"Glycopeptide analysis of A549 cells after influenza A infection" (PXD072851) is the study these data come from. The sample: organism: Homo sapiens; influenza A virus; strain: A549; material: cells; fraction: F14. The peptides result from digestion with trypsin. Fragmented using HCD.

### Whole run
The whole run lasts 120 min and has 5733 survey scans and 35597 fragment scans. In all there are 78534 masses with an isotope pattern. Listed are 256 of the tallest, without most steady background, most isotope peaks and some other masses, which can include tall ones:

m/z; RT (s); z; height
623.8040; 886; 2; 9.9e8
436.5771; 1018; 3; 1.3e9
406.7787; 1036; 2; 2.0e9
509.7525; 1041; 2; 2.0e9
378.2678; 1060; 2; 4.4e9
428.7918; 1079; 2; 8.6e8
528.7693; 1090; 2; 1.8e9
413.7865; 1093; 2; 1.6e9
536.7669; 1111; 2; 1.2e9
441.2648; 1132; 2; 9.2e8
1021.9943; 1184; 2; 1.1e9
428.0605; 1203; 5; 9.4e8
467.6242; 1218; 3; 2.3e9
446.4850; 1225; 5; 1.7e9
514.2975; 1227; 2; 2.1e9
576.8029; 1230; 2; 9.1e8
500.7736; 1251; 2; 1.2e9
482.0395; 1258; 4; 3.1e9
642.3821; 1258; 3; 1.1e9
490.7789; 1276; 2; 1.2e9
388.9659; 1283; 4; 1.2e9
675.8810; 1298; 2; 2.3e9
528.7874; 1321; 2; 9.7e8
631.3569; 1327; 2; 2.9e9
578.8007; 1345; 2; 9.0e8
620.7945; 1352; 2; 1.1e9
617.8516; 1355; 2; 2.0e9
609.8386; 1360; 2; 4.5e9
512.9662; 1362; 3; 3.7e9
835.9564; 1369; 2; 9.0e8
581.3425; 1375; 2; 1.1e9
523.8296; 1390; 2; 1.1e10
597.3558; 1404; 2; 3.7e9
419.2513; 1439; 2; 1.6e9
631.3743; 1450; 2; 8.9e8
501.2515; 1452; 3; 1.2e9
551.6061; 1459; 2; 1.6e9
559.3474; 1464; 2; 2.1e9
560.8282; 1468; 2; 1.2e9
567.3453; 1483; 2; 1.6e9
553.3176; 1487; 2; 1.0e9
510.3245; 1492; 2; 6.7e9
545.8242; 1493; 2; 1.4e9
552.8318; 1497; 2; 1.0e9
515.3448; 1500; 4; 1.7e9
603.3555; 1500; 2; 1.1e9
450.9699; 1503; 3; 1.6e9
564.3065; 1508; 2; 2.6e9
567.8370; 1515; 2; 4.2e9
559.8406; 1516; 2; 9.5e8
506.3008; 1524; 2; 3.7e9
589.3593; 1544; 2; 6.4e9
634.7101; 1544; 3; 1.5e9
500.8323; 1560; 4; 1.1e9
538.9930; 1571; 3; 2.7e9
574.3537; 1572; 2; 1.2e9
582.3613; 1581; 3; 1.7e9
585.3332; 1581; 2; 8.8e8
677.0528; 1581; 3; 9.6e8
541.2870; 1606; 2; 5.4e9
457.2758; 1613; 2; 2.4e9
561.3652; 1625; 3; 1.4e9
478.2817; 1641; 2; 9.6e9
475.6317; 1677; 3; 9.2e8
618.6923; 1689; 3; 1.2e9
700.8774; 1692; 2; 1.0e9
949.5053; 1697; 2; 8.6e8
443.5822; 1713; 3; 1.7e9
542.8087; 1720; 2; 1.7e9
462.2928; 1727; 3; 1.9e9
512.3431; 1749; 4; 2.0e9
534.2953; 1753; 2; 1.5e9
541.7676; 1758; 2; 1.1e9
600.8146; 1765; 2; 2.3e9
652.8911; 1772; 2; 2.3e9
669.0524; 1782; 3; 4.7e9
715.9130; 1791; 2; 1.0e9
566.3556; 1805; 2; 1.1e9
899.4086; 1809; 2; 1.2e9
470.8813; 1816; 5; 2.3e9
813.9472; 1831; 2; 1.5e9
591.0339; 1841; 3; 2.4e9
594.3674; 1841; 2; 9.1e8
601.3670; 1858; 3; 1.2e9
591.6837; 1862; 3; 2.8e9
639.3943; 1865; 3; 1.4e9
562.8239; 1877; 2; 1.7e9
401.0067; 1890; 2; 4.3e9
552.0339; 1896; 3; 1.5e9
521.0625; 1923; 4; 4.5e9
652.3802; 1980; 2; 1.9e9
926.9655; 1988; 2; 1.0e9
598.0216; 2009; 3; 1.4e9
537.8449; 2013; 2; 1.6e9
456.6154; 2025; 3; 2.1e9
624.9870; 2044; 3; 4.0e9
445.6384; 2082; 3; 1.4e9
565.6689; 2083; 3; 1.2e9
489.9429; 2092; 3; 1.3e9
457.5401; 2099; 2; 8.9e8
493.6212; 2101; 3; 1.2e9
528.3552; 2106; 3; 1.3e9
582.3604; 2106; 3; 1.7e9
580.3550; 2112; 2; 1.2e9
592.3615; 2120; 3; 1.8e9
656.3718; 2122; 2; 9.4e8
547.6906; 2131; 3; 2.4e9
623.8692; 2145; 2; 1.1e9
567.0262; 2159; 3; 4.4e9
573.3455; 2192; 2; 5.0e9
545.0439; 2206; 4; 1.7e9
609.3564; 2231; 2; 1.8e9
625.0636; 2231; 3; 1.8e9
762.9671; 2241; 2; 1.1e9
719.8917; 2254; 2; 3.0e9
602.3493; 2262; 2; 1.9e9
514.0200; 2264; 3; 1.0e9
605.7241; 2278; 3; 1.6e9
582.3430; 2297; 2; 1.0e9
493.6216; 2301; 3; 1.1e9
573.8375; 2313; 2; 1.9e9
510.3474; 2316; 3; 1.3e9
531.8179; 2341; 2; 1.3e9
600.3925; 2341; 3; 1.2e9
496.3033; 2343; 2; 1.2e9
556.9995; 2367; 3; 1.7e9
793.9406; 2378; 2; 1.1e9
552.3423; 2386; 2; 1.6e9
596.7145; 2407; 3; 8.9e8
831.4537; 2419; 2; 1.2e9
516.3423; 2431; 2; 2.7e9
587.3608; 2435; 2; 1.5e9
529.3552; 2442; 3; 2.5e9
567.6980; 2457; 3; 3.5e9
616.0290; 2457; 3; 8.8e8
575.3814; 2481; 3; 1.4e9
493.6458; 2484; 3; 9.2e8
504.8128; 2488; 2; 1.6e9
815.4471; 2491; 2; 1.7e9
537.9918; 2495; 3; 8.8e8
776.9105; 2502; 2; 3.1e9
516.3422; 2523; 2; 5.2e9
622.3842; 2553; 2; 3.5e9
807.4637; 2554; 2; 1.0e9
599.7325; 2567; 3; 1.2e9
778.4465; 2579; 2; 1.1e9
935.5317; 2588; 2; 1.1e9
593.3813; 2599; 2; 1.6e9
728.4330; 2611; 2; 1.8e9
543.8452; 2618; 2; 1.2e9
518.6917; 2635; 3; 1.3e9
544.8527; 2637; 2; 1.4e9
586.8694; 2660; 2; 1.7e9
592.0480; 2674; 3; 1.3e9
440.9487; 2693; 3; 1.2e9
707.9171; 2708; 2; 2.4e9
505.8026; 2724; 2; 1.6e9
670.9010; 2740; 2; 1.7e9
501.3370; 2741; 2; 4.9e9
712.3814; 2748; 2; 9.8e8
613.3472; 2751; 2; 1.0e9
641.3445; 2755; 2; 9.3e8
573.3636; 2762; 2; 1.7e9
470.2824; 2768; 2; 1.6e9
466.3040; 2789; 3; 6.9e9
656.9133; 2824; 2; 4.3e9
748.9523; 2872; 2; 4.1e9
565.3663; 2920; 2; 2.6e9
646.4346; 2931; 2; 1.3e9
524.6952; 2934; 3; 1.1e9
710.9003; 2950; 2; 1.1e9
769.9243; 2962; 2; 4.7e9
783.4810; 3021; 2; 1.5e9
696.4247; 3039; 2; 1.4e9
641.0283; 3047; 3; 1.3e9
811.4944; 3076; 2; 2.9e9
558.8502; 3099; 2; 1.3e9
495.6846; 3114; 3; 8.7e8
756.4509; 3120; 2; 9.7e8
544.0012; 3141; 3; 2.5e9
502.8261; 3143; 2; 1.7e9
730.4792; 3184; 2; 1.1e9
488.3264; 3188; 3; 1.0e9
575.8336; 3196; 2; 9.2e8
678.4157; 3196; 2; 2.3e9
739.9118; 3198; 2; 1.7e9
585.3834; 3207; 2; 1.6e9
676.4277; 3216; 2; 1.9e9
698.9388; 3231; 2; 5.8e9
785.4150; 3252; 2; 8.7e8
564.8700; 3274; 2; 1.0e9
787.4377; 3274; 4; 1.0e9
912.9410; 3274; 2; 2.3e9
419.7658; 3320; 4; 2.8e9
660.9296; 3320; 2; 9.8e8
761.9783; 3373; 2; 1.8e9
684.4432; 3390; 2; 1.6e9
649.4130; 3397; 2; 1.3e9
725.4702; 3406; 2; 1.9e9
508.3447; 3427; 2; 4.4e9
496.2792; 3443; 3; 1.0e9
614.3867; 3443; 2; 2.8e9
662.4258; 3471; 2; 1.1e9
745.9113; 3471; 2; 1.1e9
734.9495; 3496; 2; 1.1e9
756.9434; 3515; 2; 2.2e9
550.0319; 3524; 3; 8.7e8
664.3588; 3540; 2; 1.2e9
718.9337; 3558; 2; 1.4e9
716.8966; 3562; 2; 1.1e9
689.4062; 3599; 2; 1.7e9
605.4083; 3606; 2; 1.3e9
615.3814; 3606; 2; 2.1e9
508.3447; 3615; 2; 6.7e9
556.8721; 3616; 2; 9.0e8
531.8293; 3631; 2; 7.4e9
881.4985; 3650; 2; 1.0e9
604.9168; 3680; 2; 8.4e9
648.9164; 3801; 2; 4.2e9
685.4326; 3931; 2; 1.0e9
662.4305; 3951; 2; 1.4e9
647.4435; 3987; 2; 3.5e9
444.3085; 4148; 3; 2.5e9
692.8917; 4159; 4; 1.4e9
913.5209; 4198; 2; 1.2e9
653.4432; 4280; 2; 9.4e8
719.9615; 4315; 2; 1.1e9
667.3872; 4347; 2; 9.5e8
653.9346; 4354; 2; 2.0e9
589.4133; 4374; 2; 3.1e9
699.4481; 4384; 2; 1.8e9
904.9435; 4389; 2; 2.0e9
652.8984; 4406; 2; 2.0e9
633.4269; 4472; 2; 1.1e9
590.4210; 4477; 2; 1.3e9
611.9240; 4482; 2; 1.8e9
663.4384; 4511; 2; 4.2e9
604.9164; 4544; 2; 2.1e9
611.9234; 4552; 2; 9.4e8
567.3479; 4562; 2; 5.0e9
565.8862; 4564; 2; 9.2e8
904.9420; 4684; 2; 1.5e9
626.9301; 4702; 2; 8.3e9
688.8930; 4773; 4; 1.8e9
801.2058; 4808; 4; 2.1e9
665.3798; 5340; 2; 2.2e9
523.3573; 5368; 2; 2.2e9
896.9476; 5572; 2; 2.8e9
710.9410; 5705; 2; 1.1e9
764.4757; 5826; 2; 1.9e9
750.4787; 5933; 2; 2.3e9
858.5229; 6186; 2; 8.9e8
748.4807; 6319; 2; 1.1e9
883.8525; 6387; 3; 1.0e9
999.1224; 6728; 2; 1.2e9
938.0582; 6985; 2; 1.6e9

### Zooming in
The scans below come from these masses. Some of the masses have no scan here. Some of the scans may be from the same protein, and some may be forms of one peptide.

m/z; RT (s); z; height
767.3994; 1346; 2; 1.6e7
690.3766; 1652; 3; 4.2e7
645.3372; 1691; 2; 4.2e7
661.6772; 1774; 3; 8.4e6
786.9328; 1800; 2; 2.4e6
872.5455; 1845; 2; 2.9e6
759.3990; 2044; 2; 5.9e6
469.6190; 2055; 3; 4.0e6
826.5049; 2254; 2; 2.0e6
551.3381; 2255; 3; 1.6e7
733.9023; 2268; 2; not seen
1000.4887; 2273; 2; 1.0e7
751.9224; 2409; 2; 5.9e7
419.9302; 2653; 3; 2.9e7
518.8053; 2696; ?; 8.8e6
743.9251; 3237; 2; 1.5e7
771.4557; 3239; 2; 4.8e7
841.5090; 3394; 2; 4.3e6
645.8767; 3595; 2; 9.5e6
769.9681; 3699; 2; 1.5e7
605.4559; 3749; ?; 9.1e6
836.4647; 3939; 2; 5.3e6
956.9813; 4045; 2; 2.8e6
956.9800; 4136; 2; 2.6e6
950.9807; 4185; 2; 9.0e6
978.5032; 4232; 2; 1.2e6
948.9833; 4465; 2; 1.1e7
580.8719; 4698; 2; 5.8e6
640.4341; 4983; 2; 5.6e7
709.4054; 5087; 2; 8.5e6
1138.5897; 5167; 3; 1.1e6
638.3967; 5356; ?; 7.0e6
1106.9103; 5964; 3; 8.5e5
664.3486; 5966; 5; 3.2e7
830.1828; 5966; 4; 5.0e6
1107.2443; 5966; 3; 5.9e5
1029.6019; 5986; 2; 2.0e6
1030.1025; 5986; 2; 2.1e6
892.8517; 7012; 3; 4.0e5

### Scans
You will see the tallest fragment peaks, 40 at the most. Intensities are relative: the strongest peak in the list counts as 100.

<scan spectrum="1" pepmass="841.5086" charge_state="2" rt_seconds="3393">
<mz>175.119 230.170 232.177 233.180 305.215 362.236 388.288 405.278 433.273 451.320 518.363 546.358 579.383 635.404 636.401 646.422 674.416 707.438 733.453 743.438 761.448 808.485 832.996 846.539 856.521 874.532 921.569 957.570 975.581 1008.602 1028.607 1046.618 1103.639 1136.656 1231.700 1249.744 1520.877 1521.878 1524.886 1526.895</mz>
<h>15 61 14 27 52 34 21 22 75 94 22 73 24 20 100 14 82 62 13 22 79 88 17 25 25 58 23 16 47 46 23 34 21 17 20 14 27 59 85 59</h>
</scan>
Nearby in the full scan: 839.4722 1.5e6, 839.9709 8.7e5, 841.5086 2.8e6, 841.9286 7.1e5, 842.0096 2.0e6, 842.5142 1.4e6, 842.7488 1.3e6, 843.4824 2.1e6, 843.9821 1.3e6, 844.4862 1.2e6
Top candidate: [+304.2071]-GALQSITAGQK[+304.2071]
Confidence in the match: 99%
Explained peaks: 451.320 y1 | 579.383 y2 | 636.401 y3 | 707.438 y4 | 808.485 y5 | 921.569 y6 | 1008.602 y7 | 1136.656 y8 | 1249.744 y9 | 362.236 b1 | 433.273 b2 | 546.358 b3 | 674.416 b4 | 761.448 b5 | 874.532 b6 | 975.581 b7 | 1046.618 b8 | 1103.639 b9 | 1231.700 b10 | 743.438 b5-H2O | 856.521 b6-H2O | 957.570 b7-H2O | 1028.607 b8-H2O | 405.278 a2 | 518.363 a3 | 646.422 a4 | 733.453 a5 | 846.539 a6 | 832.996 p-NH3++ | 305.215 whole tag

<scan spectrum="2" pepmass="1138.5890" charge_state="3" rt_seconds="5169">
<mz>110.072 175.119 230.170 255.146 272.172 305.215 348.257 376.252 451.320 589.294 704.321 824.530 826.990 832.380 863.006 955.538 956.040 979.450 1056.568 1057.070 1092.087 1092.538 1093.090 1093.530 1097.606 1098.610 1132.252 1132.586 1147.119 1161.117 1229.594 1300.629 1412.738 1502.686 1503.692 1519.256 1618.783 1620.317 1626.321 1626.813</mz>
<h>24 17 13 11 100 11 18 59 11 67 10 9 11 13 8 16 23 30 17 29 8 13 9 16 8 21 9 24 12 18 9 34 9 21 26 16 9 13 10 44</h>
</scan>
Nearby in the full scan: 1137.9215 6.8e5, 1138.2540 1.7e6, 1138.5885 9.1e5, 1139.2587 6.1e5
Top candidate: [+304.2071]-APVIRPGGTLGLSEAADSDAHLFQDSTEPR with an M+2 precursor
Confidence in the match: 90%
Explained peaks: 175.119 y1 | 272.172 y2 | 589.294 y5 | 704.321 y6 | 832.380 y7 | 979.450 y8 | 1092.538 y9 | 1229.594 y10 | 1300.629 y11 | 1502.686 y13 | 376.252 b1 | 826.990 b14++ | 955.538 b17++ | 1056.568 b19++ | 1092.087 b20++ | 255.146 y2-NH3 | 824.530 b5-NH3 | 348.257 a1 | 1132.252 p-NH3+++ | 110.072 Imm-H | 305.215 whole tag | 956.040 b17++ M+1 | 1057.070 b19++ M+1 | 1132.586 p-NH3+++ M+1 | 1503.692 y13 M+1

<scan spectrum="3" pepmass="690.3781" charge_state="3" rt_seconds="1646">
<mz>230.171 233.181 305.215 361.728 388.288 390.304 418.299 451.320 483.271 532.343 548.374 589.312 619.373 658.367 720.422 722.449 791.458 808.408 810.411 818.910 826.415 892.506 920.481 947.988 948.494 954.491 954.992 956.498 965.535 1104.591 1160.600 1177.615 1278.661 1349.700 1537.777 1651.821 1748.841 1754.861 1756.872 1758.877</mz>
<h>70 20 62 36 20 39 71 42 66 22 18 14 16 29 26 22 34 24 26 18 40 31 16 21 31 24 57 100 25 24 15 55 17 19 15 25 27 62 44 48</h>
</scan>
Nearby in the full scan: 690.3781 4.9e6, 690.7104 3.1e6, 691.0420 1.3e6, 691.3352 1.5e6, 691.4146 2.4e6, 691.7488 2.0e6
Top candidate: [+304.2071]-INSTATPDQDRDK[+304.2071]
Confidence in the match: 99%
Explained peaks: 451.320 y1 | 722.449 y3 | 361.728 y3++ | 965.535 y5 | 483.271 y5++ | 1177.615 y7 | 589.312 y7++ | 1278.661 y8 | 1349.700 y9 | 1537.777 y11 | 1651.821 y12 | 826.415 y12++ | 418.299 b1 | 532.343 b2 | 619.373 b3 | 720.422 b4 | 791.458 b5 | 892.506 b6 | 1104.591 b8 | 390.304 a1 | 305.215 whole tag

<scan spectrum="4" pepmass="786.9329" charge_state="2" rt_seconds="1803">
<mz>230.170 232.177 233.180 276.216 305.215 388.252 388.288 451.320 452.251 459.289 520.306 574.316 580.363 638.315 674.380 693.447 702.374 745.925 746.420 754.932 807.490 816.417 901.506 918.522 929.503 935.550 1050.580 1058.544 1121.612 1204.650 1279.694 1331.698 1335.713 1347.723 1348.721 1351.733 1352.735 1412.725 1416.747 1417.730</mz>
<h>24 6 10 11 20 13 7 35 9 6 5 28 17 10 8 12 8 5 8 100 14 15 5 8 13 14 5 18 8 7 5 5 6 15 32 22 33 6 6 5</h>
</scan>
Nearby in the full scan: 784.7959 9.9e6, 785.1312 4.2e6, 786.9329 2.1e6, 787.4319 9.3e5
Top candidate: [+304.2071]-M[+15.9949]ADQNLEK[+304.2071]
Confidence in the match: 99%
Explained peaks: 451.320 y1 | 580.363 y2 | 693.447 y3 | 807.490 y4 | 935.550 y5 | 1050.580 y6 | 1121.612 y7 | 452.251 b1 | 638.315 b3 | 918.522 y5-NH3 | 459.289 b2-CH4SO | 574.316 b3-CH4SO | 702.374 b4-CH4SO | 816.417 b5-CH4SO | 929.503 b6-CH4SO | 1058.544 b7-CH4SO | 754.932 p-CH4SO++ | 305.215 whole tag

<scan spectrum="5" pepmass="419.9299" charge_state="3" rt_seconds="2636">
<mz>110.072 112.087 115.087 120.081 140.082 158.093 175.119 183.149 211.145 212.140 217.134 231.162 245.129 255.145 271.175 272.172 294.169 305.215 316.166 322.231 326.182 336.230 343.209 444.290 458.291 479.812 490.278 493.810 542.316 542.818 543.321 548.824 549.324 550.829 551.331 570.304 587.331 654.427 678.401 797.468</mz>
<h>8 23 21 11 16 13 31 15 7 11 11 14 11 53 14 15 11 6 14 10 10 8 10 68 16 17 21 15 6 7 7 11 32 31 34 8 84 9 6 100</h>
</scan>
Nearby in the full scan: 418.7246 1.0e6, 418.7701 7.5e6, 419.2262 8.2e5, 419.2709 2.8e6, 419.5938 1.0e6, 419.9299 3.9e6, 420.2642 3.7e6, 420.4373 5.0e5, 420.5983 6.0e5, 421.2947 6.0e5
Top candidate: [+304.2071]-RPLPFAPR
Confidence in the match: 99%
Explained peaks: 175.119 y1 | 272.172 y2 | 343.209 y3 | 490.278 y4 | 587.331 y5 | 294.169 y5++ | 797.468 y7 | 231.162 b1++ | 336.230 b3++ | 458.291 b5++ | 493.810 b6++ | 158.093 y1-NH3 | 255.145 y2-NH3 | 326.182 y3-NH3 | 570.304 y5-NH3 | 271.175 b2-NH3++ | 654.427 b3-NH3 | 183.149 int. PL-CO | 211.145 int. PL | 217.134 int. PF-CO | 245.129 int. PF | 316.166 int. PFA | 112.087 Imm-R-NH3 | 120.081 Imm-F | 305.215 whole tag

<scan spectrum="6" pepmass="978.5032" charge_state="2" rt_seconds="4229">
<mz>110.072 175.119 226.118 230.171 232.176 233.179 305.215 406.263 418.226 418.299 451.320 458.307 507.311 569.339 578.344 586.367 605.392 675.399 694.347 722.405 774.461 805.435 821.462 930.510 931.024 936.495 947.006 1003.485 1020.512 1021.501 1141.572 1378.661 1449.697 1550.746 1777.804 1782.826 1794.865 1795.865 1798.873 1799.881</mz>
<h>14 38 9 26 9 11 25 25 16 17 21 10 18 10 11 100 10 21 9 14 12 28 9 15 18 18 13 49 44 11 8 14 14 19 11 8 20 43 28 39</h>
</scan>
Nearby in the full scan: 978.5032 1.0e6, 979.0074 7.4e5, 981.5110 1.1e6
Top candidate: [+304.2071]-TTAGSVDW[+31.9898]TDQLGLR
Confidence in the match: 85%
Not ruled out: other [15%]
Explained peaks: 175.119 y1 | 458.307 y4 | 586.367 y5 | 1020.512 y8 | 1378.661 y12 | 1449.697 y13 | 1550.746 y14 | 406.263 b1 | 507.311 b2 | 578.344 b3 | 722.405 b5 | 821.462 b6 | 936.495 b7 | 569.339 y5-NH3 | 1003.485 y8-NH3 | 305.215 whole tag

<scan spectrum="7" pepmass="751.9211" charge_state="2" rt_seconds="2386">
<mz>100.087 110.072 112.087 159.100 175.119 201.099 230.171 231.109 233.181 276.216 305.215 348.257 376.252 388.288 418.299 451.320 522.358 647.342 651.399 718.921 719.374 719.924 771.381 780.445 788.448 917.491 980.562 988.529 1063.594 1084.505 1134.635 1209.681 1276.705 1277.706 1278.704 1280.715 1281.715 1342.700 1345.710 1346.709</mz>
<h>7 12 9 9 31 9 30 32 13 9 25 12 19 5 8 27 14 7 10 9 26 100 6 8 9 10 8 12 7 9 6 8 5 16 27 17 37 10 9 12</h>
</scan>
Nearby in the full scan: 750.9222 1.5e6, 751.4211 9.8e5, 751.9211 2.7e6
Top candidate: [+304.2071]-AM[+15.9949]SLEEAK[+304.2071]
Confidence in the match: 99%
Explained peaks: 451.320 y1 | 522.358 y2 | 651.399 y3 | 780.445 y4 | 980.562 y6 | 376.252 b1 | 1063.594 y7-CH4SO | 788.448 b5-CH4SO | 917.491 b6-CH4SO | 988.529 b7-CH4SO | 348.257 a1 | 719.924 p-CH4SO++ | 305.215 whole tag

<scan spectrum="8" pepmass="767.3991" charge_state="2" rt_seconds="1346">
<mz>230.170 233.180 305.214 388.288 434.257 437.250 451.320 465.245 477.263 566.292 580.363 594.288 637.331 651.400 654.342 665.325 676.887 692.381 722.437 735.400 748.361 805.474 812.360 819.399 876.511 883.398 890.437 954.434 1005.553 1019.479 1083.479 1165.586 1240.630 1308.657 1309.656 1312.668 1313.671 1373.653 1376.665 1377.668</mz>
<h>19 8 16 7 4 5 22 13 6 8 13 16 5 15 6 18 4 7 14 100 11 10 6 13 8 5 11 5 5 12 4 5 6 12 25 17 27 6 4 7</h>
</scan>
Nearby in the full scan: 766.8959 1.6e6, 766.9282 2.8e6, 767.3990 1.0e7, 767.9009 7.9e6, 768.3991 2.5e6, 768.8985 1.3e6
Top candidate: [+304.2071]-C[+57.0215]EAM[+15.9949]AAEK[+304.2071]
Confidence in the match: 99%
Explained peaks: 451.320 y1 | 580.363 y2 | 651.400 y3 | 722.437 y4 | 465.245 b1 | 594.288 b2 | 665.325 b3 | 812.360 b4 | 883.398 b5 | 954.434 b6 | 1083.479 b7 | 805.474 y5-CH4SO | 876.511 y6-CH4SO | 1005.553 y7-CH4SO | 748.361 b4-CH4SO | 819.399 b5-CH4SO | 890.437 b6-CH4SO | 1019.479 b7-CH4SO | 437.250 a1 | 566.292 a2 | 637.331 a3 | 735.400 p-CH4SO++ | 305.214 whole tag

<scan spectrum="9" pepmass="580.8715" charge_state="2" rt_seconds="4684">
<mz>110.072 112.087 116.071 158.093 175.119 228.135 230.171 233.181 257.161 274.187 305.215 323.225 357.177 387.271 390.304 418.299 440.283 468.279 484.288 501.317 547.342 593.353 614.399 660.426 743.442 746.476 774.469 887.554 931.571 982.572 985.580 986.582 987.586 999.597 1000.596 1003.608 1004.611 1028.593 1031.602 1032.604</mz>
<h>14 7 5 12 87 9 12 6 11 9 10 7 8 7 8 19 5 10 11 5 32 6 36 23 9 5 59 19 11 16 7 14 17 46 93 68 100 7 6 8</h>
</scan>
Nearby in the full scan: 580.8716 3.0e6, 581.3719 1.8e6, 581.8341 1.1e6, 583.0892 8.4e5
Top candidate: [+304.2071]-LELNLVR
Confidence in the match: 99%
Explained peaks: 175.119 y1 | 274.187 y2 | 387.271 y3 | 501.317 y4 | 614.399 y5 | 743.442 y6 | 418.299 b1 | 547.342 b2 | 660.426 b3 | 774.469 b4 | 887.554 b5 | 158.093 y1-NH3 | 257.161 y2-NH3 | 484.288 y4-NH3 | 390.304 a1 | 746.476 a4 | 228.135 int. LN | 357.177 int. ELN | 112.087 Imm-R-NH3 | 305.215 whole tag

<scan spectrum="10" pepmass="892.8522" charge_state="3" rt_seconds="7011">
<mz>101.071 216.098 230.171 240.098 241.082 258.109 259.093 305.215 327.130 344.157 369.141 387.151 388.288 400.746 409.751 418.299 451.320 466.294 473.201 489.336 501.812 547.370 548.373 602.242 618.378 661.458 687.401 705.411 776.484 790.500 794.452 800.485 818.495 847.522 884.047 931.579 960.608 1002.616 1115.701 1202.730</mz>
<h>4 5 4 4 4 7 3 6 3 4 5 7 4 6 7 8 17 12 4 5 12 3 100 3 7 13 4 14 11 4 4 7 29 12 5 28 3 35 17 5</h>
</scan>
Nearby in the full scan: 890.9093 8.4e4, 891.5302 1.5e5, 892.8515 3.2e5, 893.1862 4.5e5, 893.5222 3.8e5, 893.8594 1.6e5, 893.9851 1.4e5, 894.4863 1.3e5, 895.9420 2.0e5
Top candidate: [+304.2071]-LAESLLALSQQEELADLPK[+304.2071]
Confidence in the match: 99%
Explained peaks: 451.320 y1 | 548.373 y2 | 661.458 y3 | 776.484 y4 | 847.522 y5 | 960.608 y6 | 418.299 b1 | 489.336 b2 | 618.378 b3 | 705.411 b4 | 818.495 b5 | 931.579 b6 | 1002.616 b7 | 1115.701 b8 | 1202.730 b9 | 687.401 b4-H2O | 800.485 b5-H2O | 790.500 a5 | 216.098 int. SQ | 240.098 int. QE-H2O | 241.082 int. EE-H2O | 258.109 int. QE | 259.093 int. EE | 344.157 int. SQQ | 369.141 int. QEE-H2O | 387.151 int. QEE | 473.201 int. SQQE | 101.071 Imm-Q | 305.215 whole tag

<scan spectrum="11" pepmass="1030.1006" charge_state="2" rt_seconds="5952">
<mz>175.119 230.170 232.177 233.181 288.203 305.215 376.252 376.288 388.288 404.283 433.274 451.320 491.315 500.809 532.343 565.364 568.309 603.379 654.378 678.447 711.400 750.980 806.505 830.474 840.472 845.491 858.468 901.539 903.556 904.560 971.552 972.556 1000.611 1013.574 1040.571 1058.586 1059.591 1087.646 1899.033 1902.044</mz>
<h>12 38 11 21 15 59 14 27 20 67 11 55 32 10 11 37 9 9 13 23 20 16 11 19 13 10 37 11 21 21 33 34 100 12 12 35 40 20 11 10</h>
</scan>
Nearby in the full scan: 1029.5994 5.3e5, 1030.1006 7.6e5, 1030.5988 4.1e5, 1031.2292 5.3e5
Top candidate: [+304.2071]-VSYGFLSPPQLNK[+304.2071] with an M+1 precursor
Confidence in the match: 99%
Explained peaks: 451.320 y1 | 565.364 y2 | 678.447 y3 | 806.505 y4 | 903.556 y5 | 1000.611 y6 | 500.809 y6++ | 1087.646 y7 | 404.283 b1 | 491.315 b2 | 654.378 b3 | 711.400 b4 | 858.468 b5 | 971.552 b6 | 1058.586 b7 | 1040.571 b7-H2O | 376.288 a1 | 830.474 a5 | 305.215 whole tag | 904.560 y5 M+1 | 972.556 b6 M+1 | 1059.591 b7 M+1

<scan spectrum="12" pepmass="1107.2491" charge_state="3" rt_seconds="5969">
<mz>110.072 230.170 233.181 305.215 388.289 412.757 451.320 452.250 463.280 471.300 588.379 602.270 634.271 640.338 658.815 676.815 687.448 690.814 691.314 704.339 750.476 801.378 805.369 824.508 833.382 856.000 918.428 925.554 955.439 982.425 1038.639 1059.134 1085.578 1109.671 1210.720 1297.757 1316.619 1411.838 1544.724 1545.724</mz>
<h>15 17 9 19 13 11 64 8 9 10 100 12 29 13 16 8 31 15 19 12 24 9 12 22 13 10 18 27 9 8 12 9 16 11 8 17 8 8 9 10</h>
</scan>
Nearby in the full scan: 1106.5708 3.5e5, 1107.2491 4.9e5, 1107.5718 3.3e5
Top candidate: [+304.2071]-M[+15.9949]HDYDGNNLLDGLELSTAITHVHK[+304.2071] with an M+2 precursor
Confidence in the match: 99%
Explained peaks: 451.320 y1 | 588.379 y2 | 687.448 y3 | 824.508 y4 | 412.757 y4++ | 925.554 y5 | 463.280 y5++ | 1038.639 y6 | 1109.671 y7 | 1210.720 y8 | 1297.757 y9 | 452.250 b1 | 704.339 b3 | 982.425 b5 | 634.271 b8++ | 690.814 b9++ | 833.382 b12++ | 640.338 b3-CH4SO | 918.428 b5-CH4SO | 1316.619 b9-CH4SO | 1544.724 b11-CH4SO | 110.072 Imm-H | 305.215 whole tag | 691.314 b9++ M+1 | 1545.724 b11-CH4SO M+1

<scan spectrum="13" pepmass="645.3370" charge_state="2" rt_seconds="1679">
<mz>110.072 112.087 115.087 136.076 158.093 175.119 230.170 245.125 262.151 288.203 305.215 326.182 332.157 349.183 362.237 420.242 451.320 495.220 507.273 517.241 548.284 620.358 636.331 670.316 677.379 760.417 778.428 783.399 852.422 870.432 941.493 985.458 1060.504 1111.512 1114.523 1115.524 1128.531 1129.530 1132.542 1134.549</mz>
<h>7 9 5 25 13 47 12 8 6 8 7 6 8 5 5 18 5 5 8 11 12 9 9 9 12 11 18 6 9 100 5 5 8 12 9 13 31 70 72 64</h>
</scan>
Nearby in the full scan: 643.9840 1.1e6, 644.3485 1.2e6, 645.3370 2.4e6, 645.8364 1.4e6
Top candidate: [+304.2071]-DSLGTYSSR
Confidence in the match: 99%
Explained peaks: 175.119 y1 | 262.151 y2 | 349.183 y3 | 670.316 y6 | 783.399 y7 | 870.432 y8 | 420.242 b1 | 507.273 b2 | 620.358 b3 | 677.379 b4 | 778.428 b5 | 941.493 b6 | 158.093 y1-NH3 | 245.125 y2-NH3 | 332.157 y3-NH3 | 495.220 y4-NH3 | 852.422 y8-H2O | 760.417 b5-H2O | 636.331 p-H2O++ | 112.087 Imm-R-NH3 | 136.076 Imm-Y | 305.215 whole tag

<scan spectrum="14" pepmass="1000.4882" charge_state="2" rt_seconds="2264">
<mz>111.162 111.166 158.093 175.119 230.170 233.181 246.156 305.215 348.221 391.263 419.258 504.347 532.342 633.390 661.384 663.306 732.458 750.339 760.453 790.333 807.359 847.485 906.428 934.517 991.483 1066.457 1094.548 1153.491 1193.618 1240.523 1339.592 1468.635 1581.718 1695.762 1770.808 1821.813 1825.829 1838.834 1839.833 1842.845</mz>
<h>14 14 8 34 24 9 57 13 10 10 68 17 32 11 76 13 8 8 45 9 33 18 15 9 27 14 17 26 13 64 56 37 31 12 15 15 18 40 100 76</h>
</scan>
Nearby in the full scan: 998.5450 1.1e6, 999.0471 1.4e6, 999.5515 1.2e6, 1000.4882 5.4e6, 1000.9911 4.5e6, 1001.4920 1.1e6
Top candidate: [+304.2071]-NLEVSSC[+57.0215]VGSGGSSEAR
Confidence in the match: 99%
Explained peaks: 175.119 y1 | 246.156 y2 | 663.306 y7 | 750.339 y8 | 807.359 y9 | 906.428 y10 | 1066.457 y11 | 1153.491 y12 | 1240.523 y13 | 1339.592 y14 | 1468.635 y15 | 1581.718 y16 | 419.258 b1 | 532.342 b2 | 661.384 b3 | 760.453 b4 | 847.485 b5 | 934.517 b6 | 1094.548 b7 | 1193.618 b8 | 158.093 y1-NH3 | 790.333 y9-NH3 | 391.263 a1 | 504.347 a2 | 633.390 a3 | 732.458 a4 | 991.483 p-H2O++ | 305.215 whole tag

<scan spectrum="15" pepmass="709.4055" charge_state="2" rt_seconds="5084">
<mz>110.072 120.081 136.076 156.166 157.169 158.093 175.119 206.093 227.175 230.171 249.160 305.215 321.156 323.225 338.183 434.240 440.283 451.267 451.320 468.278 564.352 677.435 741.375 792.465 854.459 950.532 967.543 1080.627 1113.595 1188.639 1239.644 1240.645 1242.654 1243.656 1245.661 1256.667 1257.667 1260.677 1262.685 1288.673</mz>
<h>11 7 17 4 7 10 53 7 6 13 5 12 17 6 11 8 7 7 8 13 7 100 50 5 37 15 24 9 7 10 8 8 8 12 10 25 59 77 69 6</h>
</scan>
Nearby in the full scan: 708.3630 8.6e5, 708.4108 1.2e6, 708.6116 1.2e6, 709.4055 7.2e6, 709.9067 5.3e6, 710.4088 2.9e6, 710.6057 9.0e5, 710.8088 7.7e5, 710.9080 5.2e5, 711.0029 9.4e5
Top candidate: [+304.2071]-YGTDLLLYR
Confidence in the match: 99%
Explained peaks: 175.119 y1 | 338.183 y2 | 451.267 y3 | 564.352 y4 | 677.435 y5 | 792.465 y6 | 950.532 y8 | 468.278 b1 | 741.375 b4 | 854.459 b5 | 967.543 b6 | 1080.627 b7 | 158.093 y1-NH3 | 321.156 y2-NH3 | 434.240 y3-NH3 | 440.283 a1 | 227.175 int. LL | 136.076 Imm-Y | 305.215 whole tag

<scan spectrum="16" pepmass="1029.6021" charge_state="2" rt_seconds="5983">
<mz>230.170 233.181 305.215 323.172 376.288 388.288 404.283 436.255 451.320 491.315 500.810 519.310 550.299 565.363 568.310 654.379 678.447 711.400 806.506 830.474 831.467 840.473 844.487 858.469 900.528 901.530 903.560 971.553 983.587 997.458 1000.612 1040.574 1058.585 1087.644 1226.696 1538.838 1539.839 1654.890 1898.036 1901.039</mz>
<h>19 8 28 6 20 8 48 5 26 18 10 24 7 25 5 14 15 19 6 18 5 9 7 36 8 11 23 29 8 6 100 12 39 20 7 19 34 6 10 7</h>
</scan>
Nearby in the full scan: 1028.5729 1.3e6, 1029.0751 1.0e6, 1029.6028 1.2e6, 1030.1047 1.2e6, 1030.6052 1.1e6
Top candidate: [+304.2071]-VSYGFLSPPQLNK[+304.2071]
Confidence in the match: 99%
Explained peaks: 451.320 y1 | 565.363 y2 | 678.447 y3 | 806.506 y4 | 903.560 y5 | 1000.612 y6 | 500.810 y6++ | 1087.644 y7 | 404.283 b1 | 491.315 b2 | 654.379 b3 | 711.400 b4 | 858.469 b5 | 971.553 b6 | 1058.585 b7 | 983.587 y6-NH3 | 1040.574 b7-H2O | 376.288 a1 | 830.474 a5 | 323.172 int. PPQ | 436.255 int. PPQL | 550.299 int. PPQLN | 305.215 whole tag

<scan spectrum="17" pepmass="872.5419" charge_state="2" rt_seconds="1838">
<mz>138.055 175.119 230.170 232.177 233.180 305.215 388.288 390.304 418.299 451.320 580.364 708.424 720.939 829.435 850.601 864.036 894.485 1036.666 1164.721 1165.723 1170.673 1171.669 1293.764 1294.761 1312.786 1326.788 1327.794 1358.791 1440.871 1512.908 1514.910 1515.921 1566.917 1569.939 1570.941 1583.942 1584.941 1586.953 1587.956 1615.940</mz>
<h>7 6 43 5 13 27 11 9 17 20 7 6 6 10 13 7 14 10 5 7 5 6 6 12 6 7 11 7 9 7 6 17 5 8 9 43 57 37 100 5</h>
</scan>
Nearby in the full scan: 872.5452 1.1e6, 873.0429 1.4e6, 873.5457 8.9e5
Top candidate: [+304.2071]-IK[+304.2071]GEQEK[+304.2071]
Confidence in the match: 60%
Not ruled out: [+304.2071]-LK[+304.2071]GEQEK[+304.2071] [35%]
Explained peaks for the leading candidate: 451.320 y1 | 580.364 y2 | 708.424 y3 | 894.485 y5 | 1326.788 y6 | 418.299 b1 | 850.601 b2 | 1036.666 b4 | 1164.721 b5 | 1293.764 b6 | 390.304 a1 | 864.036 p-NH3++ | 305.215 whole tag | 1165.723 b5 M+1 | 1327.794 y6 M+1

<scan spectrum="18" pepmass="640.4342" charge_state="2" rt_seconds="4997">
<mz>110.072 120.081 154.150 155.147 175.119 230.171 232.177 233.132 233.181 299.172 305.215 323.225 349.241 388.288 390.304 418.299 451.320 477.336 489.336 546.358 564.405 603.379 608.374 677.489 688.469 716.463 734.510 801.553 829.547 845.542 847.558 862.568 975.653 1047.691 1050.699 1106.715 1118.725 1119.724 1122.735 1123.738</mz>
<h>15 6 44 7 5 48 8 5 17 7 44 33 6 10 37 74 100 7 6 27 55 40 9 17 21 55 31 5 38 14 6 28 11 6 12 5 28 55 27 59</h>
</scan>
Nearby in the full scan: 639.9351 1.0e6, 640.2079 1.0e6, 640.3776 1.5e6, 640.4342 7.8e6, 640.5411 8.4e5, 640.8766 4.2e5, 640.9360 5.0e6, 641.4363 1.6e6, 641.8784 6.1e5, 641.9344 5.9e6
Top candidate: [+304.2071]-LAGGLLK[+304.2071]
Confidence in the match: 50%
Not ruled out: [+304.2071]-ALGGLLK[+304.2071] [10%]; [+304.2071]-ALGGILK[+304.2071] [10%]; [+304.2071]-AIGGIIK[+304.2071] [10%]; other [20%]
Explained peaks for the leading candidate: 451.320 y1 | 564.405 y2 | 677.489 y3 | 734.510 y4 | 862.568 y6 | 418.299 b1 | 489.336 b2 | 546.358 b3 | 603.379 b4 | 716.463 b5 | 829.547 b6 | 845.542 y6-NH3 | 390.304 a1 | 688.469 a5 | 801.553 a6 | 299.172 int. AGGL | 305.215 whole tag

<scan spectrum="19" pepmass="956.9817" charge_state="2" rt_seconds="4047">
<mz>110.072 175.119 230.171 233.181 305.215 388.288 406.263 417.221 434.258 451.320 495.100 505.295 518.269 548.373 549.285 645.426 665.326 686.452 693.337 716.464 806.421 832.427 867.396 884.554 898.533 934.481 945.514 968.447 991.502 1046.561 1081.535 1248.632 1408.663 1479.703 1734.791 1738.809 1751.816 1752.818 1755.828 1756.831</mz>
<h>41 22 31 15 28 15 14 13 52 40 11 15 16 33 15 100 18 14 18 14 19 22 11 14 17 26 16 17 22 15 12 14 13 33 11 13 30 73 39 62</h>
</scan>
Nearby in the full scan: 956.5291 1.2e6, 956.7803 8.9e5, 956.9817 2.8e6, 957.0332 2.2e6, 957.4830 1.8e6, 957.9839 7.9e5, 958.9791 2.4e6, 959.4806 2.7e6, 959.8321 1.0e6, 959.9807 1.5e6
Top candidate: [+304.2071]-EAC[+57.0215]W[+15.9949]TISNITAGNR
Confidence in the match: 90%
Explained peaks: 175.119 y1 | 417.221 y4 | 518.269 y5 | 832.427 y8 | 945.514 y9 | 1046.561 y10 | 1248.632 y11 | 1408.663 y12 | 1479.703 y13 | 434.258 b1 | 505.295 b2 | 665.326 b3 | 867.396 b4 | 968.447 b5 | 1081.535 b6 | 406.263 a1 | 305.215 whole tag

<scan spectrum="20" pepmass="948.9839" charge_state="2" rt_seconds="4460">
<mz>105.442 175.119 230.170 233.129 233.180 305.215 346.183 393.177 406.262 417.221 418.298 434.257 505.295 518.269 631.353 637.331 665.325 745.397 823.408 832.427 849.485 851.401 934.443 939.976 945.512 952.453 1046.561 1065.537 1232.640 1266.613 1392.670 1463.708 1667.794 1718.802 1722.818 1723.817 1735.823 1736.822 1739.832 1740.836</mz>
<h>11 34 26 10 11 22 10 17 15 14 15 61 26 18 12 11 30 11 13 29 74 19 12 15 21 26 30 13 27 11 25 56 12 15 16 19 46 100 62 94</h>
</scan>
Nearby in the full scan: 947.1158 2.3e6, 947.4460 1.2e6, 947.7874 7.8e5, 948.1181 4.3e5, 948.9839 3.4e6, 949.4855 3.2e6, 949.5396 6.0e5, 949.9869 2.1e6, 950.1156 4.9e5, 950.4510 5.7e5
Against scan 19, this peptide measures about 16.00 Da lighter. Recurring here: that scan's b2, b3, y1, y4, y5, y8, y9 and y10. Moved by the same mass: scan 19's b4 to 851.401, b5 to 952.453, b6 to 1065.537, y11 to 1232.640, y12 to 1392.670.
Top candidate: [+304.2071]-EAC[+57.0215]WTISNITAGNR
Confidence in the match: 99%
Explained peaks: 175.119 y1 | 346.183 y3 | 417.221 y4 | 518.269 y5 | 631.353 y6 | 745.397 y7 | 832.427 y8 | 945.512 y9 | 1046.561 y10 | 1232.640 y11 | 1392.670 y12 | 1463.708 y13 | 434.257 b1 | 505.295 b2 | 665.325 b3 | 851.401 b4 | 952.453 b5 | 1065.537 b6 | 1266.613 b8 | 934.443 b5-H2O | 406.262 a1 | 637.331 a3 | 823.408 a4 | 939.976 p-H2O++ | 305.215 whole tag

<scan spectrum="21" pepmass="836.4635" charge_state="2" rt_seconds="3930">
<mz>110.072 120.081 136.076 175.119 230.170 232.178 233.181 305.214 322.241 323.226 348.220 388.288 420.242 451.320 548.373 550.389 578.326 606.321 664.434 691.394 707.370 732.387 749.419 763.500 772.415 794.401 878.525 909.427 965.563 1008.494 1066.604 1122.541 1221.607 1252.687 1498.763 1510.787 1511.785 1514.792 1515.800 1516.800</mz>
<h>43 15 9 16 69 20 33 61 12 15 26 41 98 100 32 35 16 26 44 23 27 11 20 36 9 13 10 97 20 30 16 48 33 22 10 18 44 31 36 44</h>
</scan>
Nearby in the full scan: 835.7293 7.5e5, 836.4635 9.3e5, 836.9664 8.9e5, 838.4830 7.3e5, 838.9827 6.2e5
Top candidate: [+304.2071]-DWTSDVNVK[+304.2071]
Confidence in the match: 99%
Explained peaks: 451.320 y1 | 550.389 y2 | 664.434 y3 | 763.500 y4 | 878.525 y5 | 965.563 y6 | 1066.604 y7 | 1252.687 y8 | 420.242 b1 | 606.321 b2 | 707.370 b3 | 794.401 b4 | 909.427 b5 | 1008.494 b6 | 1122.541 b7 | 1221.607 b8 | 578.326 a2 | 305.214 whole tag

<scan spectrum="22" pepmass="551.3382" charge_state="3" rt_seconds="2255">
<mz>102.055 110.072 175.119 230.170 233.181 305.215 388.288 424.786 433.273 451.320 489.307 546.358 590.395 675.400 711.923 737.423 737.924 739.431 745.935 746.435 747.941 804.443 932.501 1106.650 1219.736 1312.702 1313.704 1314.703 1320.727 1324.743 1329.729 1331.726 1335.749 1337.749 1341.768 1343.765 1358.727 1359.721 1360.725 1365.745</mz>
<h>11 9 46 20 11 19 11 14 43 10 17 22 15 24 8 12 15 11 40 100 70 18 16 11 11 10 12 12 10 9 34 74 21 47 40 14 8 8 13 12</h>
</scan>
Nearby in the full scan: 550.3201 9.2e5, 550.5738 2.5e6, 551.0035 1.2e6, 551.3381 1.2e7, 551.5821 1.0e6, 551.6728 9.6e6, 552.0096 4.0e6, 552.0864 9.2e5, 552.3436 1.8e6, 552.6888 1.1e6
Top candidate: [+304.2071]-QIEEQIK[+304.2071]R
Confidence in the match: 99%
Explained peaks: 175.119 y1 | 424.786 y4++ | 489.307 y5++ | 1106.650 y6 | 1219.736 y7 | 433.273 b1 | 546.358 b2 | 675.400 b3 | 804.443 b4 | 932.501 b5 | 590.395 y2-NH3 | 102.055 Imm-E | 305.215 whole tag

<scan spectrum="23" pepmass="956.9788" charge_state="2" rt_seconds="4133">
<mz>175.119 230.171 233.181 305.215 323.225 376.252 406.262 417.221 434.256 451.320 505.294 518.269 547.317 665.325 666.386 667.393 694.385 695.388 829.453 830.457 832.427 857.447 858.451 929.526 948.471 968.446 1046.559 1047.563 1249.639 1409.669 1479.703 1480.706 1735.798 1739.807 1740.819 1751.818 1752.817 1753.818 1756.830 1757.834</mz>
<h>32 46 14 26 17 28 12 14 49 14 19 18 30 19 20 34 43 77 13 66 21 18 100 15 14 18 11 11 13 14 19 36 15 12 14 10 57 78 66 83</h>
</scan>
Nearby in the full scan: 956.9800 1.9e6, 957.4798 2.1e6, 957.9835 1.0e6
The same precursor as scan 19. Shared peaks include scan 19's b3, b5, y1, y4, y5, y8, y10 and y13.
Top candidate: [+304.2071]-EAC[+57.0215]W[+15.9949]TISNITAGNR
Confidence in the match: 90%
Explained peaks: 175.119 y1 | 417.221 y4 | 518.269 y5 | 832.427 y8 | 1046.559 y10 | 1479.703 y13 | 434.256 b1 | 505.294 b2 | 665.325 b3 | 968.446 b5 | 406.262 a1 | 948.471 p-NH3++ | 305.215 whole tag | 1047.563 y10 M+1

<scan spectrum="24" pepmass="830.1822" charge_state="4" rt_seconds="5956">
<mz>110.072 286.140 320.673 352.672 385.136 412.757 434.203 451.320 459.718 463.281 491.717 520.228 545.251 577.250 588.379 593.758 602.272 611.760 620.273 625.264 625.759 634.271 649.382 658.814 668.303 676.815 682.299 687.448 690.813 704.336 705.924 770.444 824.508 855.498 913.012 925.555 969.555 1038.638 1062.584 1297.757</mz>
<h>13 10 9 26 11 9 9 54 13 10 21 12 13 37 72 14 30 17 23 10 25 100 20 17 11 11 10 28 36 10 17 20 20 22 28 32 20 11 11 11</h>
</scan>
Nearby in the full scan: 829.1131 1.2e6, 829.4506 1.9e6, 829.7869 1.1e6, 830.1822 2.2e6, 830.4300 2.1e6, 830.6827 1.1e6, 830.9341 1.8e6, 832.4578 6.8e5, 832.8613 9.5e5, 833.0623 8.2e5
Top candidate: [+304.2071]-M[+15.9949]HDYDGNNLLDGLELSTAITHVHK[+304.2071]
Confidence in the match: 99%
Explained peaks: 451.320 y1 | 588.379 y2 | 687.448 y3 | 824.508 y4 | 412.757 y4++ | 925.555 y5 | 463.281 y5++ | 1038.638 y6 | 1297.757 y9 | 649.382 y9++ | 705.924 y10++ | 770.444 y11++ | 855.498 y13++ | 913.012 y14++ | 969.555 y15++ | 704.336 b3 | 352.672 b3++ | 434.203 b4++ | 491.717 b5++ | 520.228 b6++ | 577.250 b7++ | 634.271 b8++ | 690.813 b9++ | 625.264 b8-H2O++ | 625.759 b8-NH3++ | 682.299 b9-NH3++ | 286.140 int. LDG | 110.072 Imm-H

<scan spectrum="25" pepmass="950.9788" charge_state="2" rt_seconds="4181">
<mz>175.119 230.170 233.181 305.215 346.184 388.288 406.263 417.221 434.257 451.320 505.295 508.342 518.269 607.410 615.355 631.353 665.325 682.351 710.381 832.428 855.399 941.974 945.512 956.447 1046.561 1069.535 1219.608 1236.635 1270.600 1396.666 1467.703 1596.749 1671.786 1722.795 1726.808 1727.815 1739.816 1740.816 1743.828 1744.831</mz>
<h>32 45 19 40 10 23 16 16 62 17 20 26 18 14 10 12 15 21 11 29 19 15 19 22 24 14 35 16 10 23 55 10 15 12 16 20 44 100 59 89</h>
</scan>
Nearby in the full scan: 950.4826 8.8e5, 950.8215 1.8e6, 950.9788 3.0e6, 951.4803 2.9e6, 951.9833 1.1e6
Compared with scan 20, this peptide measures about 3.99 Da heavier. Shared peaks include scan 20's y1, y3, y4, y5, y6, y8, y9 and y10. Shifted by that mass: that scan's b4 to 855.399, b5 to 956.447, b6 to 1069.535, b8 to 1270.600, y11 to 1236.635.
Top candidate: [+304.2071]-EAC[+57.0215]W[+3.9949]TISNITAGNR
Confidence in the match: 90%
Explained peaks: 175.119 y1 | 346.184 y3 | 417.221 y4 | 518.269 y5 | 631.353 y6 | 832.428 y8 | 945.512 y9 | 1046.561 y10 | 1236.635 y11 | 1396.666 y12 | 1467.703 y13 | 434.257 b1 | 505.295 b2 | 665.325 b3 | 855.399 b4 | 956.447 b5 | 1069.535 b6 | 1270.600 b8 | 1219.608 y11-NH3 | 406.263 a1 | 941.974 p-H2O++ | 305.215 whole tag

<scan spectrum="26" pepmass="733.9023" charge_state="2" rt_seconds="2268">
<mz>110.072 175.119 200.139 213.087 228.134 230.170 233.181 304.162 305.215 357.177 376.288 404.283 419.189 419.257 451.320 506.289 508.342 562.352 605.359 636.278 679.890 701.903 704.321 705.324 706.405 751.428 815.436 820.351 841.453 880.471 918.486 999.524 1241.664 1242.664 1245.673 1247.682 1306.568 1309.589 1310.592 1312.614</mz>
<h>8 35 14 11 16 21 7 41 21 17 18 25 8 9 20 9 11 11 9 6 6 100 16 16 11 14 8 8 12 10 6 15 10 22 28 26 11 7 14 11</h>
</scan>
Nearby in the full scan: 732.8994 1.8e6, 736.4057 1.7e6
Top candidate: [+304.2071]-VGTPM[+15.9949]SLTGQR
Confidence in the match: 90%
Explained peaks: 175.119 y1 | 404.283 b1 | 562.352 b3 | 841.453 y8-CH4SO | 999.524 y10-CH4SO | 376.288 a1 | 701.903 p-CH4SO++ | 305.215 whole tag

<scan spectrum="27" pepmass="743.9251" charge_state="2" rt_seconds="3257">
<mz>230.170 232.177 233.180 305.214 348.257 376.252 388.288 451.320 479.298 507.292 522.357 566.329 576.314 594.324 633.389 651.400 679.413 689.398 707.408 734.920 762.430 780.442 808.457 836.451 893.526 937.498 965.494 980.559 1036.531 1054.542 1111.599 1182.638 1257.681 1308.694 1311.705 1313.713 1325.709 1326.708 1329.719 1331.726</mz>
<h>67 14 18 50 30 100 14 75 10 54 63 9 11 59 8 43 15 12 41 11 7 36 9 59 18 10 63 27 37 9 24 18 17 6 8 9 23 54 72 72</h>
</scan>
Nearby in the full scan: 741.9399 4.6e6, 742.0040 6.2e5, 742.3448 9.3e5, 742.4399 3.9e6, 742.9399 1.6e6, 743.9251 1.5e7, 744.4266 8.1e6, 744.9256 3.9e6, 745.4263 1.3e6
Compared with scan 7, the neutral mass is about 15.99 Da lighter. Shared peaks include that scan's b1, y1, y2, y3, y4 and y6.
Top candidate: [+304.2071]-AMSLEEAK[+304.2071]
Confidence in the match: 99%
Explained peaks: 451.320 y1 | 522.357 y2 | 651.400 y3 | 780.442 y4 | 893.526 y5 | 980.559 y6 | 1111.599 y7 | 376.252 b1 | 507.292 b2 | 594.324 b3 | 707.408 b4 | 836.451 b5 | 965.494 b6 | 1036.531 b7 | 633.389 y3-H2O | 762.430 y4-H2O | 576.314 b3-H2O | 689.398 b4-H2O | 348.257 a1 | 479.298 a2 | 566.329 a3 | 679.413 a4 | 808.457 a5 | 937.498 a6 | 734.920 p-H2O++ | 305.214 whole tag

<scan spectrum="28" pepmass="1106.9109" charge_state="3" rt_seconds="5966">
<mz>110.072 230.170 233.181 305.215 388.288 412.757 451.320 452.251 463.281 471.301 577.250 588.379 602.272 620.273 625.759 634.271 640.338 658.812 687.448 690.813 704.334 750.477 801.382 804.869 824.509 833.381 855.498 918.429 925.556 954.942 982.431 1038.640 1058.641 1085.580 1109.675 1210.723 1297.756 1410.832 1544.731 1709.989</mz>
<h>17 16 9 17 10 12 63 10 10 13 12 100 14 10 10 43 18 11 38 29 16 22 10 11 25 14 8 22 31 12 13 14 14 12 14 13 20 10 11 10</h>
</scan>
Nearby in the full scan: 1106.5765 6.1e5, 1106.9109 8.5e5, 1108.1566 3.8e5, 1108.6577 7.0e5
Top candidate: [+304.2071]-M[+15.9949]HDYDGNNLLDGLELSTAITHVHK[+304.2071] with an M+1 precursor
Confidence in the match: 99%
Explained peaks: 451.320 y1 | 588.379 y2 | 687.448 y3 | 824.509 y4 | 412.757 y4++ | 925.556 y5 | 463.281 y5++ | 1038.640 y6 | 1109.675 y7 | 1210.723 y8 | 1297.756 y9 | 1410.832 y10 | 1709.989 y13 | 855.498 y13++ | 452.251 b1 | 704.334 b3 | 982.431 b5 | 577.250 b7++ | 634.271 b8++ | 690.813 b9++ | 804.869 b11++ | 833.381 b12++ | 640.338 b3-CH4SO | 918.429 b5-CH4SO | 625.759 b8-NH3++ | 1544.731 b11-CH4SO | 110.072 Imm-H | 305.215 whole tag

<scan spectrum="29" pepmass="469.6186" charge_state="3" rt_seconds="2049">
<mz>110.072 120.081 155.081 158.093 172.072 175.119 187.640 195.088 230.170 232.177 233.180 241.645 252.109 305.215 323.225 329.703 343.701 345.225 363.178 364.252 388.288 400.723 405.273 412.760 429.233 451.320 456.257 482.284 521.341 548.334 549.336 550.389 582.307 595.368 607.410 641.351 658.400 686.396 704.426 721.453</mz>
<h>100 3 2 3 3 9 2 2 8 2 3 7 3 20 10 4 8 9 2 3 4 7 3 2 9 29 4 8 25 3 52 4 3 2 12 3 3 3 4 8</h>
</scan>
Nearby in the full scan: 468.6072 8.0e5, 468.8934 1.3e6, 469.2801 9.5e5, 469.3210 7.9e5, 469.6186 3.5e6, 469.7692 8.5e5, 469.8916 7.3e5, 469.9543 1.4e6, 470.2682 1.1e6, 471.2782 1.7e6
Top candidate: [+304.2071]-PFHNGVK[+304.2071]
Confidence in the match: 98%
Explained peaks: 451.320 y1 | 550.389 y2 | 607.410 y3 | 721.453 y4 | 549.336 b2 | 686.396 b3 | 343.701 b3++ | 400.723 b4++ | 429.233 b5++ | 704.426 y4-NH3 | 521.341 a2 | 658.400 a3 | 172.072 int. NG | 252.109 int. HN | 110.072 Imm-H | 120.081 Imm-F | 305.215 whole tag

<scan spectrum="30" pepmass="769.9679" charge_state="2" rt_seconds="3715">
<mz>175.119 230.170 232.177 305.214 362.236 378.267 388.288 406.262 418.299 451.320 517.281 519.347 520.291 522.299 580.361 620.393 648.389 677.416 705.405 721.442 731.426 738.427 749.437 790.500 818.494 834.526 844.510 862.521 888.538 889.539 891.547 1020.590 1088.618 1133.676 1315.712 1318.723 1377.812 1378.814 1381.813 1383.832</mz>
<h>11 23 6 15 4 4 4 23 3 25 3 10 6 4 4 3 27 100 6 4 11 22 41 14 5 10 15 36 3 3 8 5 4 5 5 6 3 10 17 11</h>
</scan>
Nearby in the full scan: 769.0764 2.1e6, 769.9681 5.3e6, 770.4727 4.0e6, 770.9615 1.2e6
Top candidate: [+304.2071]-TLETLPEK[+304.2071]
Confidence in the match: 99%
Explained peaks: 451.320 y1 | 580.361 y2 | 677.416 y3 | 790.500 y4 | 891.547 y5 | 1020.590 y6 | 1133.676 y7 | 406.262 b1 | 519.347 b2 | 648.389 b3 | 749.437 b4 | 862.521 b5 | 1088.618 b7 | 731.426 b4-H2O | 844.510 b5-H2O | 378.267 a1 | 620.393 a3 | 721.442 a4 | 834.526 a5 | 305.214 whole tag

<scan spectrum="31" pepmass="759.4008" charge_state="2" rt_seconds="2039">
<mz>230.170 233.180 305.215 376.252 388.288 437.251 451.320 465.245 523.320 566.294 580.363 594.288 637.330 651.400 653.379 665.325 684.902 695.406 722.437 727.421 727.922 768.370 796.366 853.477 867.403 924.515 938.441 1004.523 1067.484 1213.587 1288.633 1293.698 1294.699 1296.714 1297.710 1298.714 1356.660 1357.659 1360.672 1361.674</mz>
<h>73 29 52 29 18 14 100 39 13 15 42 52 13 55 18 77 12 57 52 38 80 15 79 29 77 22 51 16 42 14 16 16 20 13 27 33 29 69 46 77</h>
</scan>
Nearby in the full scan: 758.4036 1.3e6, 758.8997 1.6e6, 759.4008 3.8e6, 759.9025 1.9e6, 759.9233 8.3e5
Relative to scan 8, the neutral mass is about 16.00 Da lighter. The peaks in common include that scan's b1, b2, b3, y1, y2, y3 and y4. Moved by the same mass: scan 8's b4 to 796.366, b5 to 867.403, b6 to 938.441, b7 to 1067.484.
Top candidate: [+304.2071]-C[+57.0215]EAMAAEK[+304.2071]
Confidence in the match: 99%
Explained peaks: 451.320 y1 | 580.363 y2 | 651.400 y3 | 722.437 y4 | 853.477 y5 | 924.515 y6 | 465.245 b1 | 594.288 b2 | 665.325 b3 | 796.366 b4 | 867.403 b5 | 938.441 b6 | 1067.484 b7 | 437.251 a1 | 566.294 a2 | 637.330 a3 | 768.370 a4 | 305.215 whole tag

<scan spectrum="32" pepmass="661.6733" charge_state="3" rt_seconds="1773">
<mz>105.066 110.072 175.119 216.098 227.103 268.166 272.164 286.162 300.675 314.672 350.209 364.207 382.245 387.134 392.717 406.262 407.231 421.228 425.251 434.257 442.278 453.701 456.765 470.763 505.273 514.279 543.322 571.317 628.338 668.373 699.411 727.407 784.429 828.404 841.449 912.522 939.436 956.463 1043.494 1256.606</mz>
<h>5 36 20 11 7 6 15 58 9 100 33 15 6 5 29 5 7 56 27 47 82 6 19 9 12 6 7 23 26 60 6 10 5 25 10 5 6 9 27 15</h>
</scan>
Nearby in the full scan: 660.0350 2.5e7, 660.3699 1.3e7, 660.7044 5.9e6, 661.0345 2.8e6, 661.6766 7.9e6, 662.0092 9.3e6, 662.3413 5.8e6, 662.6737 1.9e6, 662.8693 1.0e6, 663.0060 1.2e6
Top candidate: [+304.2071]-EHGVGGVSQC[+57.0215]PEPGLR
Confidence in the match: 99%
Explained peaks: 175.119 y1 | 442.278 y4 | 668.373 y6 | 828.404 y7 | 956.463 y8 | 1043.494 y9 | 1256.606 y12 | 434.257 b1 | 571.317 b2 | 286.162 b2++ | 628.338 b3 | 314.672 b3++ | 727.407 b4 | 364.207 b4++ | 784.429 b5 | 392.717 b5++ | 841.449 b6 | 421.228 b6++ | 470.763 b7++ | 514.279 b8++ | 425.251 y4-NH3 | 939.436 y8-NH3 | 505.273 b8-H2O++ | 406.262 a1 | 543.322 a2 | 699.411 a4 | 216.098 int. SQ | 227.103 int. PE | 268.166 int. PGL | 387.134 int. C[+57.0215]PE | 110.072 Imm-H

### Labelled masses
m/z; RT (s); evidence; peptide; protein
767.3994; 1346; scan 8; [+304.2071]-C[+57.0215]EAM[+15.9949]AAEK[+304.2071]; USE1
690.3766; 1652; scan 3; [+304.2071]-INSTATPDQDRDK[+304.2071]; SLK
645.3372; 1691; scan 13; [+304.2071]-DSLGTYSSR; TNKS1BP1
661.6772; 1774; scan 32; [+304.2071]-EHGVGGVSQC[+57.0215]PEPGLR; TNKS1BP1
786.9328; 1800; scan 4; [+304.2071]-M[+15.9949]ADQNLEK[+304.2071]; USE1
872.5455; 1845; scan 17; [+304.2071]-IK[+304.2071]GEQEK[+304.2071] (I or L uncertain); SLK (or a close relative)
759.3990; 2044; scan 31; [+304.2071]-C[+57.0215]EAMAAEK[+304.2071]; USE1
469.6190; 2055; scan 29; [+304.2071]-PFHNGVK[+304.2071]; EDC3
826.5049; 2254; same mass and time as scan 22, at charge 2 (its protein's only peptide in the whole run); [+304.2071]-QIEEQIK[+304.2071]R; STRN4 (rests on one peptide)
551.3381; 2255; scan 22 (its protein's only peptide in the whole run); [+304.2071]-QIEEQIK[+304.2071]R; STRN4 (rests on one peptide)
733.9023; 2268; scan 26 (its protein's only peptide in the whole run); [+304.2071]-VGTPM[+15.9949]SLTGQR; TAF9 (rests on one peptide)
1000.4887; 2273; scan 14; [+304.2071]-NLEVSSC[+57.0215]VGSGGSSEAR; TNKS1BP1
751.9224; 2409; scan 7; [+304.2071]-AM[+15.9949]SLEEAK[+304.2071]; UTP14A (or a close relative)
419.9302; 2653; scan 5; [+304.2071]-RPLPFAPR; TNKS1BP1
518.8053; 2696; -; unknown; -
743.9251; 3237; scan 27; [+304.2071]-AMSLEEAK[+304.2071]; UTP14A (or a close relative)
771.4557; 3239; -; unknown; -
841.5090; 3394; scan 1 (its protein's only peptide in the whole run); [+304.2071]-GALQSITAGQK[+304.2071]; KDM4A (rests on one peptide)
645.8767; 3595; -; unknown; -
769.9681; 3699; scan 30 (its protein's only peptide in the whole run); [+304.2071]-TLETLPEK[+304.2071]; HMBS (rests on one peptide)
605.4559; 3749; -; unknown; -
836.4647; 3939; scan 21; [+304.2071]-DWTSDVNVK[+304.2071]; TNKS1BP1
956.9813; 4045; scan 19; [+304.2071]-EAC[+57.0215]W[+15.9949]TISNITAGNR; KPNA1 (or a close relative)
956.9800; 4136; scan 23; [+304.2071]-EAC[+57.0215]W[+15.9949]TISNITAGNR; KPNA1 (or a close relative)
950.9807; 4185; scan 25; [+304.2071]-EAC[+57.0215]W[+3.9949]TISNITAGNR; KPNA1 (or a close relative)
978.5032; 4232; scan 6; [+304.2071]-TTAGSVDW[+31.9898]TDQLGLR; TNKS1BP1
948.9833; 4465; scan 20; [+304.2071]-EAC[+57.0215]WTISNITAGNR; KPNA1 (or a close relative)
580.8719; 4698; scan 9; [+304.2071]-LELNLVR; USE1
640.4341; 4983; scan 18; [+304.2071]-LAGGLLK[+304.2071] (only a guess); -
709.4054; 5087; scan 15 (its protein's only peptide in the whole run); [+304.2071]-YGTDLLLYR; TSEN2 (rests on one peptide)
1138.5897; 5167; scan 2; [+304.2071]-APVIRPGGTLGLSEAADSDAHLFQDSTEPR with an M+2 precursor; TNKS1BP1
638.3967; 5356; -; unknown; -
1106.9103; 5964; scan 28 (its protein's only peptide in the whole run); [+304.2071]-M[+15.9949]HDYDGNNLLDGLELSTAITHVHK[+304.2071] with an M+1 precursor; MCFD2 (rests on one peptide)
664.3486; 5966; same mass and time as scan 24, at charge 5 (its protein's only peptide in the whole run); [+304.2071]-M[+15.9949]HDYDGNNLLDGLELSTAITHVHK[+304.2071]; MCFD2 (rests on one peptide)
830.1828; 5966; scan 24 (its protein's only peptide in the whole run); [+304.2071]-M[+15.9949]HDYDGNNLLDGLELSTAITHVHK[+304.2071]; MCFD2 (rests on one peptide)
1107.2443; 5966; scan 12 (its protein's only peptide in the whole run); [+304.2071]-M[+15.9949]HDYDGNNLLDGLELSTAITHVHK[+304.2071] with an M+2 precursor; MCFD2 (rests on one peptide)
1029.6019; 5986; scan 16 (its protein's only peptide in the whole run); [+304.2071]-VSYGFLSPPQLNK[+304.2071]; ENPP1 (rests on one peptide)
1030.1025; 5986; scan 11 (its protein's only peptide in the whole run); [+304.2071]-VSYGFLSPPQLNK[+304.2071] with an M+1 precursor; ENPP1 (rests on one peptide)
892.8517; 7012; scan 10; [+304.2071]-LAESLLALSQQEELADLPK[+304.2071]; UTP14A

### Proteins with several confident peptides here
- Scans 2, 5, 6, 13, 14, 21 and 32: 7 peptides of 182 kDa tankyrase-1-binding protein (TNKS1BP1, Q9C0C2). These scans cover residues 95-102, 871-879, 1154-1185, 1226-1234, 1364-1379 and 1585-1614 of its 1729 residues.
- Scans 3 and 17: 2 peptides of STE20-like serine/threonine-protein kinase (SLK, Q9H2G2). These scans cover residues 907-913 and 1092-1104 of its 1235 residues. 1 of the peptides could also come from a close relative.
- Scans 4, 8, 9 and 31: 3 peptides of Vesicle transport protein USE1 (USE1, Q9NZ43). These scans cover residues 6-12, 17-24 and 207-214 of its 259 residues.
- Scans 7, 10 and 27: 2 peptides of U3 small nucleolar RNA-associated protein 14 homolog A (UTP14A, Q9BVJ6). These scans cover residues 6-24 and 214-221 of its 771 residues. 1 of the peptides could also come from a close relative.